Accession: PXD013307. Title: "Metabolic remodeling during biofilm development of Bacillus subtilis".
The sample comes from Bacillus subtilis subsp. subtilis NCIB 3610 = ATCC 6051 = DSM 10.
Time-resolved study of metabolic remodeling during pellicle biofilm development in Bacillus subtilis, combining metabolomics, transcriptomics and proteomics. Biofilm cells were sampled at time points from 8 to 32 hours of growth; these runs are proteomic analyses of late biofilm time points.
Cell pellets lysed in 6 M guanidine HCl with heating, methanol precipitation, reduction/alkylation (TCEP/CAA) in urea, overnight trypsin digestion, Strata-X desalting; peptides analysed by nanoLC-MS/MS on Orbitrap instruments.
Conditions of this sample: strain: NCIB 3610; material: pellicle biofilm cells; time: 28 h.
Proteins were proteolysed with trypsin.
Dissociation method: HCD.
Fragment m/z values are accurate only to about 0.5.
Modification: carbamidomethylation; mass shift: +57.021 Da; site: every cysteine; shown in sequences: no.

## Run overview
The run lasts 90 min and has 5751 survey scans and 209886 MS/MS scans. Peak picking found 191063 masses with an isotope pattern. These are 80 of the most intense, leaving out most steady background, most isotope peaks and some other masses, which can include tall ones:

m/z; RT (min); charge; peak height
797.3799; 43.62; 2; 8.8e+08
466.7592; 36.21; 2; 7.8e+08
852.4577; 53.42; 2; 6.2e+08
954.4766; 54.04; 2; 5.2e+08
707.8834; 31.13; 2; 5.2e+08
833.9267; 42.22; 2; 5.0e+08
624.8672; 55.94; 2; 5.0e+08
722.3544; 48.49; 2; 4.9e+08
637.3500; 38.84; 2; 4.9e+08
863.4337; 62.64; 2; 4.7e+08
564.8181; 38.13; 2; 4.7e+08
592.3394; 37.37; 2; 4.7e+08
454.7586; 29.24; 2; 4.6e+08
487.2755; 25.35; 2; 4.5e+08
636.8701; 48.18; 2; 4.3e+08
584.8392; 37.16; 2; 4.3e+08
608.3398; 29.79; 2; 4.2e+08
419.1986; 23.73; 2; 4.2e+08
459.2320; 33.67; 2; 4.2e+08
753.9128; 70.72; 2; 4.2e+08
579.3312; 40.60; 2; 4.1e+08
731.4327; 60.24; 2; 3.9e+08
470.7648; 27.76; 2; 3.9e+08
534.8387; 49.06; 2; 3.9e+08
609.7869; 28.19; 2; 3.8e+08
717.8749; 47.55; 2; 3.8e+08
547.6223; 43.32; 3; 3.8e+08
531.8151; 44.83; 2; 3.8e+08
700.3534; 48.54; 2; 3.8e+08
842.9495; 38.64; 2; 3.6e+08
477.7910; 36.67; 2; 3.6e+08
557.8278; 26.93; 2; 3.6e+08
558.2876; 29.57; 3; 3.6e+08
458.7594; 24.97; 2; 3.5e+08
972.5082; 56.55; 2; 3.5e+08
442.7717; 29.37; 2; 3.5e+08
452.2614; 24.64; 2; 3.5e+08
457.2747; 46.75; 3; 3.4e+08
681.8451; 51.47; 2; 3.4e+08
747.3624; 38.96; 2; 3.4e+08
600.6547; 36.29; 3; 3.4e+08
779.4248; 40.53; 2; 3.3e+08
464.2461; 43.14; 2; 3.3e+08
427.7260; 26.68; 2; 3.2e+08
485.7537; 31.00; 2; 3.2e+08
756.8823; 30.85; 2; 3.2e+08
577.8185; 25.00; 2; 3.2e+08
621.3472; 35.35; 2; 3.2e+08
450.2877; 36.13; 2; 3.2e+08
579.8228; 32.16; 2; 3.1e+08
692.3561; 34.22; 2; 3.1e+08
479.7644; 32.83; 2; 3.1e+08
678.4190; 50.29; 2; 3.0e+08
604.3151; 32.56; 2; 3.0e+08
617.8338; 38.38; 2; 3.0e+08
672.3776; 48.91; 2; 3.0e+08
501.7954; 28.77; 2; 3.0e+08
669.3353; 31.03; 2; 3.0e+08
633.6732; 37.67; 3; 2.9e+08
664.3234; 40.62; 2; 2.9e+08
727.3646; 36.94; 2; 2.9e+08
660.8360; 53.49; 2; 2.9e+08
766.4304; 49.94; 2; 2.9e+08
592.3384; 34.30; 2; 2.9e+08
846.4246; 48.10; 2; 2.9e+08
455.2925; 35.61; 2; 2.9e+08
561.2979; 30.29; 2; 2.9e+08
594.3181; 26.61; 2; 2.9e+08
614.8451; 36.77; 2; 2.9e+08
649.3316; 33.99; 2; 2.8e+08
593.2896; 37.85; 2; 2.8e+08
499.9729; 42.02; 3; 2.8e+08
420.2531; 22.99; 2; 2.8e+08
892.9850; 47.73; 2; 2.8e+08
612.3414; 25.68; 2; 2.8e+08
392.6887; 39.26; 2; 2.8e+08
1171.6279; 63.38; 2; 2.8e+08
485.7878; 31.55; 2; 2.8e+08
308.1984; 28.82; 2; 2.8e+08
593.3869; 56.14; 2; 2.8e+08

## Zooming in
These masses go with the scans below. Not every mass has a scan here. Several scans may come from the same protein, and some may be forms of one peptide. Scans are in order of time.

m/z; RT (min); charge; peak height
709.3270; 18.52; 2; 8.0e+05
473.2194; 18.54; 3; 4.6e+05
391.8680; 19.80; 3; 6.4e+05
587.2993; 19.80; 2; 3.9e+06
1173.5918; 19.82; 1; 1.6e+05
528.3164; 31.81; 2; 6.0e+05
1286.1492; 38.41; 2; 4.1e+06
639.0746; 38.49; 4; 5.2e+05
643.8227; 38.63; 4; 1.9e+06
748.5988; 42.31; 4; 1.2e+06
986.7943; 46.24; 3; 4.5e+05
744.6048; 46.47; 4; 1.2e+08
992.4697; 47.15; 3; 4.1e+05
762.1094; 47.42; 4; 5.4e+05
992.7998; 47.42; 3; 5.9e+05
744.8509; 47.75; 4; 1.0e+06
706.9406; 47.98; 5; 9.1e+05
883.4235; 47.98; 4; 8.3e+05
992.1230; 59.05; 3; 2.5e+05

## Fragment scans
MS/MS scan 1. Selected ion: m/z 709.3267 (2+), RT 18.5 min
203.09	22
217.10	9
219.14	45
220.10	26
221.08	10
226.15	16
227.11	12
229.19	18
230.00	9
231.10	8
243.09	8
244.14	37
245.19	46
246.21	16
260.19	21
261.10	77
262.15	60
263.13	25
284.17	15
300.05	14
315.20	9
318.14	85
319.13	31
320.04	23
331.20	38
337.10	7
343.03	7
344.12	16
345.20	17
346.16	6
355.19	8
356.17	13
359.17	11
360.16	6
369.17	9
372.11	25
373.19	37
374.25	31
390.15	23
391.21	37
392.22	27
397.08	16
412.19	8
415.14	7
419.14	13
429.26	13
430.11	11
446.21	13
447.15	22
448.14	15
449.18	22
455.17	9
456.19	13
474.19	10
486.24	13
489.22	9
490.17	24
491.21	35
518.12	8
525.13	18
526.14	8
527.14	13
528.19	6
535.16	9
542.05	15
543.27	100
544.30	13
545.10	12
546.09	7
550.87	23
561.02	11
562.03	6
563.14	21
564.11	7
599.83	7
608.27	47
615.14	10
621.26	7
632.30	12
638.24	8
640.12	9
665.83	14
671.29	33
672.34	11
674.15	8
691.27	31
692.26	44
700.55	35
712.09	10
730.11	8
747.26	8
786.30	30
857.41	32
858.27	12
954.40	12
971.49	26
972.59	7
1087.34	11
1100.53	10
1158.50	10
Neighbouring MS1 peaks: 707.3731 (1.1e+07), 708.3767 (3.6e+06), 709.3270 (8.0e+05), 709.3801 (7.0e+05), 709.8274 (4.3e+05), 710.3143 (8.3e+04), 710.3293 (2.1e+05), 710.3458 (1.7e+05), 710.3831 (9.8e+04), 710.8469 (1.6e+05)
Candidates: {"SDDENADKPDALK": 0.99}
Source protein: Iron-uptake system-binding protein (feuA, P40409)
Interpreted peaks: 203.09 -> b2 | 243.09 -> y2-17 | 260.19 -> y2 | 300.05 -> b3-18 | 318.14 -> b3 | 331.20 -> y3 | 419.14 -> a4 | 446.21 -> y4 | 447.15 -> b4 | 486.24 -> y9^2 | 543.27 -> y5 | 544.30 -> y5 isotope | 550.87 -> y10^2 | 561.02 -> b5 | 608.27 -> y11^2 | 615.14 -> b6-17 | 632.30 -> b6 | 665.83 -> y12^2 | 671.29 -> y6 | 672.34 -> y6 isotope | 700.55 -> precursor-18^2 | 730.11 -> b7-17 | 747.26 -> b7 | 786.30 -> y7 | 857.41 -> y8 | 954.40 -> y9-17 or b9-18 | 971.49 -> y9 | 972.59 -> y9 isotope | 1087.34 -> b10 | 1100.53 -> y10 | 1158.50 -> b11

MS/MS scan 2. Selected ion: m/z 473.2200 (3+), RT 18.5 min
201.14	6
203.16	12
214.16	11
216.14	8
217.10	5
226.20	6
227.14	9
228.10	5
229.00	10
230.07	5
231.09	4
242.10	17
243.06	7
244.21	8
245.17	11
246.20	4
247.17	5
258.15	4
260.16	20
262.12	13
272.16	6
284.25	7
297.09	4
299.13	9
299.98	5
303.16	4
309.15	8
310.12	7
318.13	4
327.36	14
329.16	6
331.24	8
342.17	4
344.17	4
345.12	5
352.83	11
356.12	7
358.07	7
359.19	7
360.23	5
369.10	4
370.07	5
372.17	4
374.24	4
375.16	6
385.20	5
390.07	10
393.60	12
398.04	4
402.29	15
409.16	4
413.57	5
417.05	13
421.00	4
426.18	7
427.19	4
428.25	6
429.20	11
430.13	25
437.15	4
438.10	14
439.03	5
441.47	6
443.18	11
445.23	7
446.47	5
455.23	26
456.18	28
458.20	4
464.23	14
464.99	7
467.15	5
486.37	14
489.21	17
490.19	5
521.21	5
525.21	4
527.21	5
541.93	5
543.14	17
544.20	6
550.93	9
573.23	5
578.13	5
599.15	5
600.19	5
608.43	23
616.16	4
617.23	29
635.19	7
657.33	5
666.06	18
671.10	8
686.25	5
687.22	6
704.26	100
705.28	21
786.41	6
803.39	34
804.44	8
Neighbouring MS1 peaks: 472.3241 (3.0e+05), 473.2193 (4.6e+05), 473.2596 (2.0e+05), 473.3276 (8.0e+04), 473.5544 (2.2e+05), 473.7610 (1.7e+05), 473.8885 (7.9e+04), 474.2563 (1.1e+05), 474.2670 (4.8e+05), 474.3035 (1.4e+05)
Same neutral mass as scan 1, at another charge and at about the same time. Recurring here: scan 1's b3, y2, y3, y7, y9^2, y10^2, y11^2 and y12^2.
Candidates: {"SDDENADKPDALK": 0.99}
Source protein: Iron-uptake system-binding protein (feuA, P40409)
Interpreted peaks: 203.16 -> b2 | 242.10 -> y2-18 | 260.16 -> y2 | 318.13 -> b3 | 331.24 -> y3 | 393.60 -> y7^2 | 438.10 -> b8^2 | 486.37 -> y9^2 | 543.14 -> y5 or b5-18 | 550.93 -> y10^2 | 608.43 -> y11^2 | 666.06 -> y12^2 | 786.41 -> y7

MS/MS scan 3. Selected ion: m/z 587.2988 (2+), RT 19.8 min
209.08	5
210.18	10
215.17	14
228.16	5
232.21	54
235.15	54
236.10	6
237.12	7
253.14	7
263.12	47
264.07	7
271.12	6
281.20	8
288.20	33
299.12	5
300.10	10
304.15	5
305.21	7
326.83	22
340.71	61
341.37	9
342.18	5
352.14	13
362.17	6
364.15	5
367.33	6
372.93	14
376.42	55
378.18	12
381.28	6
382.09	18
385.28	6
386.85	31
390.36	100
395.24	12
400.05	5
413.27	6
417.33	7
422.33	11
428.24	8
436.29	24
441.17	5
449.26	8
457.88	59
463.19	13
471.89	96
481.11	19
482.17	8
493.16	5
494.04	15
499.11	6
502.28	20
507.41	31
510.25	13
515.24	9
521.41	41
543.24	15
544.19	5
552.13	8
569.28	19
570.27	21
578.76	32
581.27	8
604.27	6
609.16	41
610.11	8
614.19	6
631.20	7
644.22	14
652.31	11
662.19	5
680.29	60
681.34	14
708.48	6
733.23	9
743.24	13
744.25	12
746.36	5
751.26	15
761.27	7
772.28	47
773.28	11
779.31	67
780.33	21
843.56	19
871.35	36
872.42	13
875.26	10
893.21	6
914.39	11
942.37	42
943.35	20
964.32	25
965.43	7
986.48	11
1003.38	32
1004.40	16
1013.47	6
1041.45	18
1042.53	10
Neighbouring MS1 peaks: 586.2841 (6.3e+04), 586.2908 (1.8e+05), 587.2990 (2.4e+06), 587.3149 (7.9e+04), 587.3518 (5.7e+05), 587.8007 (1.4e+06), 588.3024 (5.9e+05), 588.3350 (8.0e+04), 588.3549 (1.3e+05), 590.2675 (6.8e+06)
Candidates: {"AVKEDHVYVN": 0.99}
Source protein: Iron-uptake system-binding protein (feuA, P40409)
Interpreted peaks: 232.21 -> y2 | 271.12 -> a3 | 281.20 -> b3-18 | 299.12 -> b3 | 340.71 -> b6^2 | 390.36 -> b7^2 | 395.24 -> y3 | 428.24 -> b4 | 471.89 -> b8^2 | 494.04 -> y4 | 502.28 -> y8^2 | 515.24 -> a5 | 521.41 -> b9^2 | 543.24 -> b5 | 544.19 -> b5 isotope | 578.76 -> precursor-18^2 | 614.19 -> y5-17 | 631.20 -> y5 | 652.31 -> a6 | 662.19 -> b6-18 | 680.29 -> b6 | 681.34 -> b6 isotope | 746.36 -> y6 | 761.27 -> b7-18 | 779.31 -> b7 | 780.33 -> b7 isotope | 875.26 -> y7 | 914.39 -> a8 | 942.37 -> b8 | 943.35 -> b8 isotope | 1003.38 -> y8 | 1004.40 -> y8 isotope | 1013.47 -> a9 | 1041.45 -> b9 | 1042.53 -> b9 isotope

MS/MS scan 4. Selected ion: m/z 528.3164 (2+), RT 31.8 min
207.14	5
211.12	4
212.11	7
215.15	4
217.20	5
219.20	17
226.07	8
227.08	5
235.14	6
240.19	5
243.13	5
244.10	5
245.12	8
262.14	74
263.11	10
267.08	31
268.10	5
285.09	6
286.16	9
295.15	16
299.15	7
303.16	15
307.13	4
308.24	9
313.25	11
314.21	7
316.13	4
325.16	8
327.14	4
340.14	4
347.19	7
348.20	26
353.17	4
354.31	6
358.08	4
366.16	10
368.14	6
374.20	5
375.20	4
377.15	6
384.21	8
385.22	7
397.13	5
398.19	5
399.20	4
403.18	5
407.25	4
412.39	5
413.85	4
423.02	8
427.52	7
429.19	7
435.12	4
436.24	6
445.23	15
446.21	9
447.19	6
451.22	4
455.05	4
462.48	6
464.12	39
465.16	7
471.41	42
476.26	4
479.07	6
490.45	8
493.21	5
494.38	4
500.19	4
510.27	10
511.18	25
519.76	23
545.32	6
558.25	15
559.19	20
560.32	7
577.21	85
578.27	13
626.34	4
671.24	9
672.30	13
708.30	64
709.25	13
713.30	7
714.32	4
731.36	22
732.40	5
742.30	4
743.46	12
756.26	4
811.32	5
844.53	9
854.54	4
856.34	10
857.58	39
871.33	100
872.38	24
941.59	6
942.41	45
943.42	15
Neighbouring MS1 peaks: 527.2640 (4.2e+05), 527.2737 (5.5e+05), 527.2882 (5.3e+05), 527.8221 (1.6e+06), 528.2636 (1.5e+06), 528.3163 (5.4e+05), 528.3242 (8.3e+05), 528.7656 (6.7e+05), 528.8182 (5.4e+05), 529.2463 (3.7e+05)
Candidates: {"NPIWKSLK[+70.0419]": 0.45, "NPIWK[+70.0419]SLK": 0.40}
Source protein: Iron-uptake system-binding protein (feuA, P40409)
Interpreted peaks for the first candidate: 212.11 -> b2 | 217.20 -> y1 | 307.13 -> b3-18 | 308.24 -> b3-17 | 313.25 -> y2-17 | 325.16 -> b3 | 366.16 -> y5^2 | 471.41 -> y7^2 | 493.21 -> b4-18 | 511.18 -> b4 | 545.32 -> y4 | 708.30 -> b6-18 | 709.25 -> b6-18 isotope | 731.36 -> y5 | 732.40 -> y5 isotope | 844.53 -> y6 | 941.59 -> y7

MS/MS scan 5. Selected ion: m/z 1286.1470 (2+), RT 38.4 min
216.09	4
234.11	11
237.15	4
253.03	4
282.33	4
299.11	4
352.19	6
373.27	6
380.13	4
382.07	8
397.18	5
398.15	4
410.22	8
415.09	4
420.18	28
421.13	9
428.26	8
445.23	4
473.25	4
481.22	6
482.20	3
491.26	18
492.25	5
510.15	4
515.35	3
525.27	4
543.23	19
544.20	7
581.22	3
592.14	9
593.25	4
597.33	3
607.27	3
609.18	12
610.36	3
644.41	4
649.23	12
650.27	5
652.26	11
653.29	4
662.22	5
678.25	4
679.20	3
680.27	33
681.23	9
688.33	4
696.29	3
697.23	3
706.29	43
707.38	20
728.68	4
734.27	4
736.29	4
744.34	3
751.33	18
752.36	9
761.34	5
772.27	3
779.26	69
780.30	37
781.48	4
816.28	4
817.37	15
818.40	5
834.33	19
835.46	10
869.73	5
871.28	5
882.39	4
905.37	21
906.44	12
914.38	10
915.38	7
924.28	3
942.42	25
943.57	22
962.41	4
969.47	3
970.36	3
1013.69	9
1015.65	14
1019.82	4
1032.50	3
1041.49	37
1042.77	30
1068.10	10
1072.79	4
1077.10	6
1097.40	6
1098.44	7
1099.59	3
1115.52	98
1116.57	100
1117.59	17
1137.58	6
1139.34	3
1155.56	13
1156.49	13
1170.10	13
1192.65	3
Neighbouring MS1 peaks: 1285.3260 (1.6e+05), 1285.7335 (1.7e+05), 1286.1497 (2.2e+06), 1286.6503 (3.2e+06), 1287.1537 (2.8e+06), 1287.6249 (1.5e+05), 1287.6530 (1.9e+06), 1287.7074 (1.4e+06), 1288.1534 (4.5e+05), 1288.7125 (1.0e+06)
Compared with scan 3, this peptide measures about 1397.70 Da heavier. Shared peaks include that scan's b3, b4, b5, b6, b7, b8 and b9.
Candidates: {"AVKEDHVYVNSVDPLAQGGTAWSK": 0.99}
Source protein: Iron-uptake system-binding protein (feuA, P40409)
Interpreted peaks: 216.09 -> y2-18 | 234.11 -> y2 | 299.11 -> b3 | 410.22 -> b4-18 | 420.18 -> y3 | 421.13 -> y3 isotope | 428.26 -> b4 | 473.25 -> y4-18 | 491.26 -> y4 | 492.25 -> y4 isotope | 525.27 -> b5-18 | 543.23 -> b5 | 544.20 -> b5 isotope | 592.14 -> y5 | 593.25 -> y5 isotope | 649.23 -> y6 | 650.27 -> y6 isotope | 652.26 -> a6 | 662.22 -> b6-18 | 680.27 -> b6 | 681.23 -> b6 isotope | 688.33 -> y7-18 | 706.29 -> y7 | 707.38 -> y7 isotope | 751.33 -> a7 | 761.34 -> b7-18 | 779.26 -> b7 | 780.30 -> b7 isotope | 817.37 -> y8-17 | 818.40 -> y8-17 isotope | 834.33 -> y8 | 835.46 -> y8 isotope | 905.37 -> y9 | 906.44 -> y9 isotope | 914.38 -> a8 | 942.42 -> b8 | 1041.49 -> b9 | 1115.52 -> y11 | 1137.58 -> b10-18 | 1155.56 -> b10

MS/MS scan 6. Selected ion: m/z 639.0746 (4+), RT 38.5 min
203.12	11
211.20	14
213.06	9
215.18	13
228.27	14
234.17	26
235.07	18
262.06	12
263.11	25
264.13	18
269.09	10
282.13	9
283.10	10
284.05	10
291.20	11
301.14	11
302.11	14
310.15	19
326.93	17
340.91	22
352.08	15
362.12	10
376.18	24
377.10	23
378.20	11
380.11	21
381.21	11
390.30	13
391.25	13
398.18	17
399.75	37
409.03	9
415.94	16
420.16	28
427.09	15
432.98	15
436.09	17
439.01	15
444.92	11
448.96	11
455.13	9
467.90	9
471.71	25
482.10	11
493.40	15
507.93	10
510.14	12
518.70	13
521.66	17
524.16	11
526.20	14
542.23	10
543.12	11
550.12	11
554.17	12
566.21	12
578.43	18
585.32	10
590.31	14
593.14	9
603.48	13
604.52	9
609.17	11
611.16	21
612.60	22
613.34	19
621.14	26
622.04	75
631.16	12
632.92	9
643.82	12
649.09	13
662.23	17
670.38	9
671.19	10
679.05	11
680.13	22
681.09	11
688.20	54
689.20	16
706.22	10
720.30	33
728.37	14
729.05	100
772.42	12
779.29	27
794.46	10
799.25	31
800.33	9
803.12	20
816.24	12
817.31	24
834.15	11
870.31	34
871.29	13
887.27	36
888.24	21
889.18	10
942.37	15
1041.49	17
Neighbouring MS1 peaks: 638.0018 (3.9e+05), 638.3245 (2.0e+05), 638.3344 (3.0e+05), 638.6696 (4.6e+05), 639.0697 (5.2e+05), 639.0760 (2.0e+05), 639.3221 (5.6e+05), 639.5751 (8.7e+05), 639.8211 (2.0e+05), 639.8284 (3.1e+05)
Candidates: no peptide assigned

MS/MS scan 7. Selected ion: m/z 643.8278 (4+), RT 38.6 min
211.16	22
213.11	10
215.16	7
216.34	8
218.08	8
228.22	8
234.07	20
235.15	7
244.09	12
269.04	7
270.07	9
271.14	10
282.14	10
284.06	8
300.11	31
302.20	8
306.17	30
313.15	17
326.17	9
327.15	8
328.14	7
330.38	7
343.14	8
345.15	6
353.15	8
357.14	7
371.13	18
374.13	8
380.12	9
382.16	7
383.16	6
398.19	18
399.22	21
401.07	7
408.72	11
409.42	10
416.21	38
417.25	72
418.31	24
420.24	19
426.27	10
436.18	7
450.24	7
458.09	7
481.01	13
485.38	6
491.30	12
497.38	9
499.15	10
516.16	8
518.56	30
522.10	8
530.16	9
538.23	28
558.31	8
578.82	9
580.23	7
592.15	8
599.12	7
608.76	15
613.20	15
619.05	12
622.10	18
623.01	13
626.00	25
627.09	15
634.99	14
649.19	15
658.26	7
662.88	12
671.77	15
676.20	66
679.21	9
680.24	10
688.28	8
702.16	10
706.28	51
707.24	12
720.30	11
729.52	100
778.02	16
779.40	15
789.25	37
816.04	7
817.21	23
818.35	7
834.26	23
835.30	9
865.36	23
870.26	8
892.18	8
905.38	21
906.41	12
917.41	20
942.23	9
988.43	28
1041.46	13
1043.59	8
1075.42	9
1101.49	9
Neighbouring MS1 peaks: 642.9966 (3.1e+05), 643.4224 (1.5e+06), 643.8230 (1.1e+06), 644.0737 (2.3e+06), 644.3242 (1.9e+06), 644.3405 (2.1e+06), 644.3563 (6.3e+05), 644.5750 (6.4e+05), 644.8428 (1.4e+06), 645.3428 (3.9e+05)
Compared with scan 5, the neutral mass is about 1.00 Da heavier. Shared peaks include that scan's b7, y2, y3, y4, y5, y6, y7 and y9.
Candidates: {"AVKEDHVYVN[+0.9840]SVDPLAQGGTAWSK": 0.75}
Source protein: Iron-uptake system-binding protein (feuA, P40409), if the peptide is right
Interpreted peaks: 234.07 -> y2 | 271.14 -> a3 | 282.14 -> b3-17 | 420.24 -> y3 | 491.30 -> y4 | 558.31 -> y11^2 | 578.82 -> b10^2 | 592.15 -> y5 | 649.19 -> y6 | 662.88 -> b12-18^2 | 671.77 -> b12^2 | 680.24 -> b6 | 688.28 -> y7-18 | 706.28 -> y7 | 707.24 -> y7 isotope | 729.52 -> b13^2 | 778.02 -> b14^2 | 779.40 -> b7 | 816.04 -> y16^2 | 834.26 -> y8 or b15^2 | 905.38 -> y9 | 906.41 -> y9 isotope | 1041.46 -> b9 or b20^2

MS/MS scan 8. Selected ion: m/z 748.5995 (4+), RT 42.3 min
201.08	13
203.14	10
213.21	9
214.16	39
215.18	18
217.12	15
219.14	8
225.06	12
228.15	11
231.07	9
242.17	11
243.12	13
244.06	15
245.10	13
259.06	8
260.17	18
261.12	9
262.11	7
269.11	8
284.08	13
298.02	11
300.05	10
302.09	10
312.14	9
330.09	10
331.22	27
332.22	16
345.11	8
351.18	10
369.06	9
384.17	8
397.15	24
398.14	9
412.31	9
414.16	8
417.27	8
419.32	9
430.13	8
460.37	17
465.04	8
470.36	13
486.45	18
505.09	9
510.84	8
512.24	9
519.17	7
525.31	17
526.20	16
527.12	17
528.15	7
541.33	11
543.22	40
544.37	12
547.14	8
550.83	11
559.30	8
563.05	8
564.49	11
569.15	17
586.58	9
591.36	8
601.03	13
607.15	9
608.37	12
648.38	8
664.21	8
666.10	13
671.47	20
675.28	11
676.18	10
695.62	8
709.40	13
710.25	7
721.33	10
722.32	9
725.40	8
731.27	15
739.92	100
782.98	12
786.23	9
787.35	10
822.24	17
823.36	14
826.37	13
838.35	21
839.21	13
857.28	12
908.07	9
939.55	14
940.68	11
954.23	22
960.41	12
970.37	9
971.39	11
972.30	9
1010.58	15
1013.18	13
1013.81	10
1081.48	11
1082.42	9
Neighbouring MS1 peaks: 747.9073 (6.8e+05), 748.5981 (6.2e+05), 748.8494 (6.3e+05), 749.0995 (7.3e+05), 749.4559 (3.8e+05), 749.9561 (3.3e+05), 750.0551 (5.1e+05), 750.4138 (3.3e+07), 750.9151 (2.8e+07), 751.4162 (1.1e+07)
Compared with scan 1, this peptide measures about 1573.73 Da heavier. Recurring here: scan 1's y2, y3, y5, y6, y8 and y9.
Candidates: {"LSEM[+15.9949]NPDHIFVQFSDDENADKPDALK": 0.99}
Source protein: Iron-uptake system-binding protein (feuA, P40409)
Interpreted peaks: 201.08 -> b2 | 260.17 -> y2 | 302.09 -> a3 | 312.14 -> b3-18 | 330.09 -> b3 | 331.22 -> y3 | 543.22 -> y5 | 544.37 -> y5 isotope | 591.36 -> b5 | 671.47 -> y6 | 709.40 -> y13^2 | 782.98 -> y14^2 | 786.23 -> y7 or b7-17 | 857.28 -> y8 | 971.39 -> y9

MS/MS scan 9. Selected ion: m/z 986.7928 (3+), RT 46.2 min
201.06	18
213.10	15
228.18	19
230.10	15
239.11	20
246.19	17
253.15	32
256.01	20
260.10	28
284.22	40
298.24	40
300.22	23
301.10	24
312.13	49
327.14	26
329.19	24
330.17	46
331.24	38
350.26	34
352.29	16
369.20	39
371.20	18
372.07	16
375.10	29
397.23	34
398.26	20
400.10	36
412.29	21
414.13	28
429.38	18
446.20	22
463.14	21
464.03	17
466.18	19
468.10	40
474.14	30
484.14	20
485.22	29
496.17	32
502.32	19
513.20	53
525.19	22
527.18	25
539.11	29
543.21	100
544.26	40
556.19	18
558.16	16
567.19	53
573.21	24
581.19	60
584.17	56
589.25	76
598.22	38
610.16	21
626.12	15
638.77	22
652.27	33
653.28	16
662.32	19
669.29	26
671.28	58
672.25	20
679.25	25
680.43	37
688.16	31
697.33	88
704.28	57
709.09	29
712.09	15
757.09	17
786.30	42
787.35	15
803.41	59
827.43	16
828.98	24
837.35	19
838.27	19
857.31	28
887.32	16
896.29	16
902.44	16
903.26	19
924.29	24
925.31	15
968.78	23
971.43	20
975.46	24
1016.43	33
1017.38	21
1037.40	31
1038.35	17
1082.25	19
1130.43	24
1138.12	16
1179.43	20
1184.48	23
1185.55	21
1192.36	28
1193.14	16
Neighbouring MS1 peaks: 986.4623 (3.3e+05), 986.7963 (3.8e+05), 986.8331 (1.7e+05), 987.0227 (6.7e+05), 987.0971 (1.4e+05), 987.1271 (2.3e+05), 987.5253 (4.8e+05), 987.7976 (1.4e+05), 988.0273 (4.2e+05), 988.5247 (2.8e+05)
Relative to scan 8, this peptide measures about 33.01 Da lighter. Shared peaks include scan 8's b2, b3, y2, y5, y6, y8 and y9.
Candidates: {"LSEMNPDHIFVQ[-17.0265]FSDDENADKPDALK": 0.60, "LSEMNPDHIFVQFSDDEN[-17.0265]ADKPDALK": 0.10}
Source protein: Iron-uptake system-binding protein (feuA, P40409), if the peptide is right
Interpreted peaks for the first candidate: 201.06 -> b2 | 260.10 -> y2 | 330.17 -> b3 | 446.20 -> y4 | 525.19 -> y5-18 | 543.21 -> y5 | 544.26 -> y5 isotope | 558.16 -> b5-17 | 671.28 -> y6 | 786.30 -> y7 | 787.35 -> y7 isotope | 857.31 -> y8 | 896.29 -> a8 | 924.29 -> b8 | 925.31 -> b8 isotope | 971.43 -> y9 | 1037.40 -> b9 | 1038.35 -> b9 isotope | 1184.48 -> b10 | 1185.55 -> b10 isotope

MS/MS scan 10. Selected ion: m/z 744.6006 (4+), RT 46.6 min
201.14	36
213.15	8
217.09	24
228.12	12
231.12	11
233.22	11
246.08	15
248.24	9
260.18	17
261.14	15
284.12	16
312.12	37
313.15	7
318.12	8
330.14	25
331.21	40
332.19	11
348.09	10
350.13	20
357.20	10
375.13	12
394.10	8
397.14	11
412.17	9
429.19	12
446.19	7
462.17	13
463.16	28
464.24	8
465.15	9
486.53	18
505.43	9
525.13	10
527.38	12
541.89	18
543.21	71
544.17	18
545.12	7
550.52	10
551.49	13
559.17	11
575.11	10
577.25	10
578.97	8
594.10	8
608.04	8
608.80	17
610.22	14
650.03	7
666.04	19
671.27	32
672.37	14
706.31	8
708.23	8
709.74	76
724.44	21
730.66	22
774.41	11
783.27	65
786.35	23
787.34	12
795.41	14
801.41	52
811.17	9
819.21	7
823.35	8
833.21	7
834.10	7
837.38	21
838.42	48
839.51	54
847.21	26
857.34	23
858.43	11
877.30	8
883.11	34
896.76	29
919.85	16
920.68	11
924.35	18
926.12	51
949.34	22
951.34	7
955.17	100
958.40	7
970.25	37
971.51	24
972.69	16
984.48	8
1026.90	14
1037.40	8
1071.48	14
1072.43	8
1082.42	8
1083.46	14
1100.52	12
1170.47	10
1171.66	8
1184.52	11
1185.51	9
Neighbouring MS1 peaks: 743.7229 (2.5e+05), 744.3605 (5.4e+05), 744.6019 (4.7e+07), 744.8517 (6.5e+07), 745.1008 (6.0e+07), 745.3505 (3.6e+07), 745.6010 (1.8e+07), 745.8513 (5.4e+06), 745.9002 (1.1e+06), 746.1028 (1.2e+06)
Relative to scan 8, the neutral mass is about 16.00 Da lighter. Shared peaks include that scan's y2, y3, y5, y6, y8, y9, y13^2 and y14^2. Moved by the same mass: scan 8's b5 to 575.11.
Candidates: {"LSEMNPDHIFVQFSDDENADKPDALK": 0.99}
Source protein: Iron-uptake system-binding protein (feuA, P40409)
Interpreted peaks: 201.14 -> b2 | 260.18 -> y2 | 312.12 -> b3-18 | 330.14 -> b3 | 331.21 -> y3 | 429.19 -> y4-17 or y8^2 | 446.19 -> y4 | 543.21 -> y5 | 544.17 -> y5 isotope | 575.11 -> b5 | 671.27 -> y6 | 672.37 -> y6 isotope | 706.31 -> b12^2 | 709.74 -> y13^2 | 783.27 -> y14^2 | 786.35 -> y7 | 801.41 -> y21^3 | 823.35 -> b14^2 | 857.34 -> y8 | 858.43 -> y8 isotope | 924.35 -> b8 | 926.12 -> y24^3 | 970.25 -> y17^2 | 971.51 -> y9 | 972.69 -> y9 isotope | 1037.40 -> b9 | 1083.46 -> y10-17 | 1100.52 -> y10 | 1184.52 -> b10 | 1185.51 -> b10 isotope

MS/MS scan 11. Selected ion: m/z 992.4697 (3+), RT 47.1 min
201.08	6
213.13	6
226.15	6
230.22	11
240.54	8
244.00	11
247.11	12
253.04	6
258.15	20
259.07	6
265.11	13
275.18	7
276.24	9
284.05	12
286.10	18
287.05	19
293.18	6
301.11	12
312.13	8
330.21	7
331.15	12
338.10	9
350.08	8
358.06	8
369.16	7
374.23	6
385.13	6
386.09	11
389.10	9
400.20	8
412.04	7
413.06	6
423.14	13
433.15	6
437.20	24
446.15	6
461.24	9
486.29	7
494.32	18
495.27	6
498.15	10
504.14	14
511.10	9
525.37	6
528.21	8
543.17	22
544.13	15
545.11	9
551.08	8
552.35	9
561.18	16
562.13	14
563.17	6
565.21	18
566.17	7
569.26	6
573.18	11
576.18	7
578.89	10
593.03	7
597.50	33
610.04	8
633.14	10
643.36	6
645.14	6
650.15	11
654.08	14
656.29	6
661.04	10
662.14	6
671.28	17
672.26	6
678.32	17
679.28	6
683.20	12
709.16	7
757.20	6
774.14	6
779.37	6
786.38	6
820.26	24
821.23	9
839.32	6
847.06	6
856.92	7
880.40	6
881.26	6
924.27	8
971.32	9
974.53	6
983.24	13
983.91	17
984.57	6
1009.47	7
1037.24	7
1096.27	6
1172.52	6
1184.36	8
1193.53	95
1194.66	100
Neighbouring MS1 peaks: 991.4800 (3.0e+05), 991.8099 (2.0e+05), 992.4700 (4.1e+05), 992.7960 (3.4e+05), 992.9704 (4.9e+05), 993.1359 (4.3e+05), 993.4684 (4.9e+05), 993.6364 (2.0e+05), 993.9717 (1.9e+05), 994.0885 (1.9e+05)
The same neutral mass as scan 10, in a different charge state. The peaks in common include that scan's b3, b8, y3, y4, y5, y6, y7 and y9.
Candidates: {"LSEMNPDHIFVQFSDDENADKPDALK": 0.75, "LSEMNPDHIFVQFSDNENADKPDALK isolated at M+1": 0.15}
Source protein: Iron-uptake system-binding protein (feuA, P40409), if the peptide is right
Interpreted peaks for the first candidate: 201.08 -> b2 | 312.13 -> b3-18 | 330.21 -> b3 | 331.15 -> y3 | 446.15 -> y4 | 461.24 -> b4 | 525.37 -> y5-18 | 543.17 -> y5 | 565.21 -> y15^3 | 671.28 -> y6 | 786.38 -> y7 | 847.06 -> y15^2 | 924.27 -> b8 | 971.32 -> y9

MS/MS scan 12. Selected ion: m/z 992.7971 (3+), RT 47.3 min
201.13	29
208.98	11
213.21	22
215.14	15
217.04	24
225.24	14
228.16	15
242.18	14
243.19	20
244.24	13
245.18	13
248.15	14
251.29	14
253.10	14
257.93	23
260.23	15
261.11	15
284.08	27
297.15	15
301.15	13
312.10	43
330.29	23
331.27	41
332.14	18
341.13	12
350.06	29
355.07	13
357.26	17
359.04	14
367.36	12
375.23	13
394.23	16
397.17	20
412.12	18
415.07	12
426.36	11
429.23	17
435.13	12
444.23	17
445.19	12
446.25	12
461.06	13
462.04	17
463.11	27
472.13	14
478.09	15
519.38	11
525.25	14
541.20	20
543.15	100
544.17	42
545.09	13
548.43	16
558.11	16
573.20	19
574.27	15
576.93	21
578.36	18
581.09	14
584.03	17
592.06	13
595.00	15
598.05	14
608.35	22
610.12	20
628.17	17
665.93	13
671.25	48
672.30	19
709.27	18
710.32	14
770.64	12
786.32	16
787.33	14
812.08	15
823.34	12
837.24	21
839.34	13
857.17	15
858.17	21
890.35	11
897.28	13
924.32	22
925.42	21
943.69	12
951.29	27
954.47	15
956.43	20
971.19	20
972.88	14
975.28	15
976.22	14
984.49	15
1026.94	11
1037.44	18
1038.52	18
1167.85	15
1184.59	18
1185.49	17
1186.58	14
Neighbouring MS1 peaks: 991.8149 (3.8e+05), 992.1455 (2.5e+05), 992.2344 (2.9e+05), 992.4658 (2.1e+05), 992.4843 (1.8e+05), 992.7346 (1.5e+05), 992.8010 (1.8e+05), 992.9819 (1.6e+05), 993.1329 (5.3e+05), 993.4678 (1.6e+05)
Candidates: {"LSEMNPDHIFVQFSDDENADKPDALK isolated at M+1": 0.70, "LSEMNPDHIFVQ[+0.9840]FSDDENADKPDALK": 0.10}
Source protein: Iron-uptake system-binding protein (feuA, P40409)
Interpreted peaks for the first candidate: 201.13 -> b2 | 260.23 -> y2 | 312.10 -> b3-18 | 331.27 -> y3 | 429.23 -> y4-17 or y8^2 | 446.25 -> y4 | 461.06 -> b4 | 519.38 -> b9^2 | 543.15 -> y5 | 544.17 -> y5 isotope | 671.25 -> y6 | 709.27 -> y13^2 | 786.32 -> y7 | 823.34 -> b14^2 | 924.32 -> b8 | 1037.44 -> b9 | 1184.59 -> b10

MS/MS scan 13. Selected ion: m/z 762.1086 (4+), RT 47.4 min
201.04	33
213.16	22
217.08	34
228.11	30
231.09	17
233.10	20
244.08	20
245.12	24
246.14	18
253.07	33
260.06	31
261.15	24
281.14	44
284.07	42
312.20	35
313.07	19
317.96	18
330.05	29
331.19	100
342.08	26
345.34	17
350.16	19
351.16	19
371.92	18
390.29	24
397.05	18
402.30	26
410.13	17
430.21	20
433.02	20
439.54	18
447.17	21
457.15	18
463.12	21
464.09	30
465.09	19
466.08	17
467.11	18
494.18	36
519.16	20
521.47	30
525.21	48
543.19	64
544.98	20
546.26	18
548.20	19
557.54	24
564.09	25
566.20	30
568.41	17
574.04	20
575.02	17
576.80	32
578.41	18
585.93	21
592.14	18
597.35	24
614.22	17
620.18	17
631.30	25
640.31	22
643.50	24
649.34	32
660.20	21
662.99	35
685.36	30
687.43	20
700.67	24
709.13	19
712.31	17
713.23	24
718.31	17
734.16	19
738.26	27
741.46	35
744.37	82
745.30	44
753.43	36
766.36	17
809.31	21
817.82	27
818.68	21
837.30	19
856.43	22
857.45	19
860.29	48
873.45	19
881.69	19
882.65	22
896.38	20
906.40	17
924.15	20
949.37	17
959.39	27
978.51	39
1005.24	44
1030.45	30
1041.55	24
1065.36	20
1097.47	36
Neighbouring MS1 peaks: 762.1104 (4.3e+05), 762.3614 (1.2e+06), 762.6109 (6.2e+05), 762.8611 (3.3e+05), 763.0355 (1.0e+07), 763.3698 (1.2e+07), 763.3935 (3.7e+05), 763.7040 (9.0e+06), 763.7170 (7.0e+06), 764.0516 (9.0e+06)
Relative to scan 10, this peptide measures about 70.03 Da heavier. Recurring here: scan 10's b2, b3, y2, y3 and y5. Moved by the same mass, divided by the ion's charge: scan 10's y6 to 741.46, y7 to 856.43, y9 to 1041.55, y13^2 to 744.37, y14^2 to 817.82.
Candidates: {"LSEMNPDHIFVQFSDDENADK[+70.0419]PDALK": 0.85}
Source protein: Iron-uptake system-binding protein (feuA, P40409)
Interpreted peaks: 201.04 -> b2 | 260.06 -> y2 | 330.05 -> b3 | 331.19 -> y3 | 521.47 -> y9^2 | 543.19 -> y5 | 741.46 -> y6 | 744.37 -> y13^2 | 817.82 -> y14^2 | 856.43 -> y7 | 1005.24 -> y17^2 | 1041.55 -> y9

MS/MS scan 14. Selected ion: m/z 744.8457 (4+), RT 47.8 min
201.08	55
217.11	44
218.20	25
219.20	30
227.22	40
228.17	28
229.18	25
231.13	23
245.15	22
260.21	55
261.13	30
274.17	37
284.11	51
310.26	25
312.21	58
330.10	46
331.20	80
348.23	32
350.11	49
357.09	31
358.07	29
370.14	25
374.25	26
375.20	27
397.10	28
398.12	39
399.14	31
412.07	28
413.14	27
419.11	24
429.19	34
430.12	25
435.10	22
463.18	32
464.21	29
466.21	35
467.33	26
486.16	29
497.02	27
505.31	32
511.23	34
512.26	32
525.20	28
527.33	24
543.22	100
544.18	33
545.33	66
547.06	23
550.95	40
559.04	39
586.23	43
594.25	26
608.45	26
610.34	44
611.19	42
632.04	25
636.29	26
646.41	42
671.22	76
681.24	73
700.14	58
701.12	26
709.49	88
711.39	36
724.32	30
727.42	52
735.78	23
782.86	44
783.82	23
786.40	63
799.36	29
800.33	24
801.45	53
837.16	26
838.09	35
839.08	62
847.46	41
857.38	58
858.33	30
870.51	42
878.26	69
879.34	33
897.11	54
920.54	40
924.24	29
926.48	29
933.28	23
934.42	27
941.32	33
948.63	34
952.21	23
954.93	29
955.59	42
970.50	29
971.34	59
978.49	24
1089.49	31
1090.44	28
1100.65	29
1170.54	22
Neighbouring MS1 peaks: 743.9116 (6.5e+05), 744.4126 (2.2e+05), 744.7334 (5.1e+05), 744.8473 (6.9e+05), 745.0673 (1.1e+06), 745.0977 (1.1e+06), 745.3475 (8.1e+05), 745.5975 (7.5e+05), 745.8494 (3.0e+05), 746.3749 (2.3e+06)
Against scan 10, the neutral mass is about 0.98 Da heavier. The peaks in common include scan 10's y6, y7, y8, y9, y10, y13^2, y14^2 and y17^2.
Candidates: {"LSEMNPDHIFVQ[+0.9840]FSDDENADKPDALK": 0.95}
Source protein: Iron-uptake system-binding protein (feuA, P40409)
Interpreted peaks: 201.08 -> b2 | 260.21 -> y2 | 330.10 -> b3 | 331.20 -> y3 | 486.16 -> y9^2 | 525.20 -> y5-18 | 543.22 -> y5 | 544.18 -> y5 isotope | 608.45 -> y11^2 | 671.22 -> y6 | 709.49 -> y13^2 | 782.86 -> y14^2 | 786.40 -> y7 | 847.46 -> y15^2 | 857.38 -> y8 | 858.33 -> y8 isotope | 897.11 -> y16^2 | 924.24 -> b8 | 970.50 -> y17^2 | 971.34 -> y9 | 1100.65 -> y10

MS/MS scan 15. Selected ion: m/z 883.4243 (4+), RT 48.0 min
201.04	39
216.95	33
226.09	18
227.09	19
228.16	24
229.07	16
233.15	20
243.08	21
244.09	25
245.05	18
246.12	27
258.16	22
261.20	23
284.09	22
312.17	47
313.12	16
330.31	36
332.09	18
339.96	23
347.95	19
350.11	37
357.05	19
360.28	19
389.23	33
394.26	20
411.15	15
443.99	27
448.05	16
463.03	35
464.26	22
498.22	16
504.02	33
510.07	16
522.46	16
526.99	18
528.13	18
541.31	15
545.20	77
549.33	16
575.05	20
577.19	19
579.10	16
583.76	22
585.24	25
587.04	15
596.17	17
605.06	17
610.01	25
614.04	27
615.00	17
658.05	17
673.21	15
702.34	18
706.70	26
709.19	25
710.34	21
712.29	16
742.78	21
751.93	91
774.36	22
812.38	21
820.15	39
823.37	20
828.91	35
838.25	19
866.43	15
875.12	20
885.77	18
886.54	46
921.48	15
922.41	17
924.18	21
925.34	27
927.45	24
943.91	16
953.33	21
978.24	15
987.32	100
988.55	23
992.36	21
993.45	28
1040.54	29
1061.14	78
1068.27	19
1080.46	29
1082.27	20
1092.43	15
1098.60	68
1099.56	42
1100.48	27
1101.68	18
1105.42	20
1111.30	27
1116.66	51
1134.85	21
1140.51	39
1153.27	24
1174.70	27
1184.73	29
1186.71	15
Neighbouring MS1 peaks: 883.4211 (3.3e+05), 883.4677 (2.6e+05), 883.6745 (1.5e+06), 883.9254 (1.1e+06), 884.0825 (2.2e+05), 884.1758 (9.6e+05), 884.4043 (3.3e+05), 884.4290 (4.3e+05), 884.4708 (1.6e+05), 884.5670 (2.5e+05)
Compared with scan 13, this peptide measures about 485.26 Da heavier. Recurring here: that scan's b2 and b3. Moved by the same mass, divided by the ion's charge: scan 13's y13^2 to 987.32 (y17^2 here).
Candidates: {"LSEMNPDHIFVQFSDDENADKPDALK[+70.0419]DLEK": 0.85}
Source protein: Iron-uptake system-binding protein (feuA, P40409)
Interpreted peaks: 201.04 -> b2 | 258.16 -> y2-18 | 312.17 -> b3-18 | 330.31 -> b3 | 389.23 -> y3 | 463.03 -> b8^2 | 504.02 -> y4 | 702.34 -> y5 | 886.54 -> y7 | 987.32 -> y17^2 | 1098.60 -> y9 | 1099.56 -> y9 isotope | 1153.27 -> b20^2

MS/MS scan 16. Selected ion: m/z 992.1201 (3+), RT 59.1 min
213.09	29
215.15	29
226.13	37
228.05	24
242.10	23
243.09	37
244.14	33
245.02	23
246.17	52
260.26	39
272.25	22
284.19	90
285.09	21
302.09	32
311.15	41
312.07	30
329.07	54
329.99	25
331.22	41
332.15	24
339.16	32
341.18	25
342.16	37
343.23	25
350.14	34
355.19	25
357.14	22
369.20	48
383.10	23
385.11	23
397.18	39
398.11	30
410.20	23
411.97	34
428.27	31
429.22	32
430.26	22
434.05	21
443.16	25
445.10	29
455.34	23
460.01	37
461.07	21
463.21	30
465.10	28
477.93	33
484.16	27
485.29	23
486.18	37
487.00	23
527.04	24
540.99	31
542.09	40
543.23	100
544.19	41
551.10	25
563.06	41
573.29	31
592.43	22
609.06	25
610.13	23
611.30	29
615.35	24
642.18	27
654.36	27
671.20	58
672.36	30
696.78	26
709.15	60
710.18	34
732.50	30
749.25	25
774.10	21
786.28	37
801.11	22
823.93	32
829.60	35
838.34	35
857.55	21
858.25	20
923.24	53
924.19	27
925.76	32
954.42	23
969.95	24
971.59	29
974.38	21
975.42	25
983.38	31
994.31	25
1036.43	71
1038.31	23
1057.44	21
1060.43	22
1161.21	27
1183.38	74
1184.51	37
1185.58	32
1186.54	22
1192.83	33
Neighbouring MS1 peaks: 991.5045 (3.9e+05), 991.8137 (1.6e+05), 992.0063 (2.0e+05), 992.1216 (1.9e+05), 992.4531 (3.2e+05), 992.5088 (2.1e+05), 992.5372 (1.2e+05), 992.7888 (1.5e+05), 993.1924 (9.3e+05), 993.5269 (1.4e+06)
Compared with scan 8, this peptide measures about 17.03 Da lighter. The peaks in common include scan 8's y2, y3, y5, y8, y9 and y13^2.
Candidates: {"LSEM[+15.9949]N[-17.0265]PDHIFVQFSDDENADKPDALK": 0.55}
Source protein: Iron-uptake system-binding protein (feuA, P40409), if the peptide is right
Interpreted peaks: 242.10 -> y2-18 | 260.26 -> y2 | 272.25 -> y5^2 | 302.09 -> a3 | 331.22 -> y3 | 543.23 -> y5 | 544.19 -> y5 isotope | 671.20 -> b6 or y6 | 709.15 -> y13^2 | 786.28 -> y7 or b7 | 857.55 -> y8 | 923.24 -> b8 | 924.19 -> b8 isotope | 954.42 -> y9-17 or y25^3 | 969.95 -> y17^2 | 971.59 -> y9 | 1036.43 -> b9 | 1183.38 -> b10 | 1184.51 -> b10 isotope

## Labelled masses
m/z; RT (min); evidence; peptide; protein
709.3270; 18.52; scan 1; SDDENADKPDALK; feuA
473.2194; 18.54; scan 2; SDDENADKPDALK; feuA
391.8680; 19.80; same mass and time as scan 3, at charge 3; AVKEDHVYVN; feuA
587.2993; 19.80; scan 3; AVKEDHVYVN; feuA
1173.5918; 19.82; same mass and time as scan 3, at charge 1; AVKEDHVYVN; feuA
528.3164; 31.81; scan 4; NPIWKSLK[+70.0419] (site uncertain); feuA
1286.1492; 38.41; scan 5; AVKEDHVYVNSVDPLAQGGTAWSK; feuA
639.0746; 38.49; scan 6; no label; -
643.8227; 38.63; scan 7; AVKEDHVYVN[+0.9840]SVDPLAQGGTAWSK (uncertain); feuA, if the peptide is right
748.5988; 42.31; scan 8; LSEM[+15.9949]NPDHIFVQFSDDENADKPDALK; feuA
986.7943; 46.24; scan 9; LSEMNPDHIFVQ[-17.0265]FSDDENADKPDALK (uncertain); feuA, if the peptide is right
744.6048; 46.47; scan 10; LSEMNPDHIFVQFSDDENADKPDALK; feuA
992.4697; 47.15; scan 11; LSEMNPDHIFVQFSDDENADKPDALK (uncertain); feuA, if the peptide is right
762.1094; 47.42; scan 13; LSEMNPDHIFVQFSDDENADK[+70.0419]PDALK; feuA
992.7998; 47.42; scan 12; LSEMNPDHIFVQFSDDENADKPDALK isolated at M+1 (modification uncertain); feuA
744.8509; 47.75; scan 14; LSEMNPDHIFVQ[+0.9840]FSDDENADKPDALK; feuA
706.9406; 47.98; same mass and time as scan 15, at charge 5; LSEMNPDHIFVQFSDDENADKPDALK[+70.0419]DLEK; feuA
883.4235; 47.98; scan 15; LSEMNPDHIFVQFSDDENADKPDALK[+70.0419]DLEK; feuA
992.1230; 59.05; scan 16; LSEM[+15.9949]N[-17.0265]PDHIFVQFSDDENADKPDALK (uncertain); feuA, if the peptide is right

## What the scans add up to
- Scans 1, 2, 3, 4, 5, 8, 10, 12, 13, 14 and 15: 6 peptides of Iron-uptake system-binding protein (feuA, P40409). These scans cover residues 242-303 of its 317 residues. Scans 7, 9, 11 and 16 may belong here too.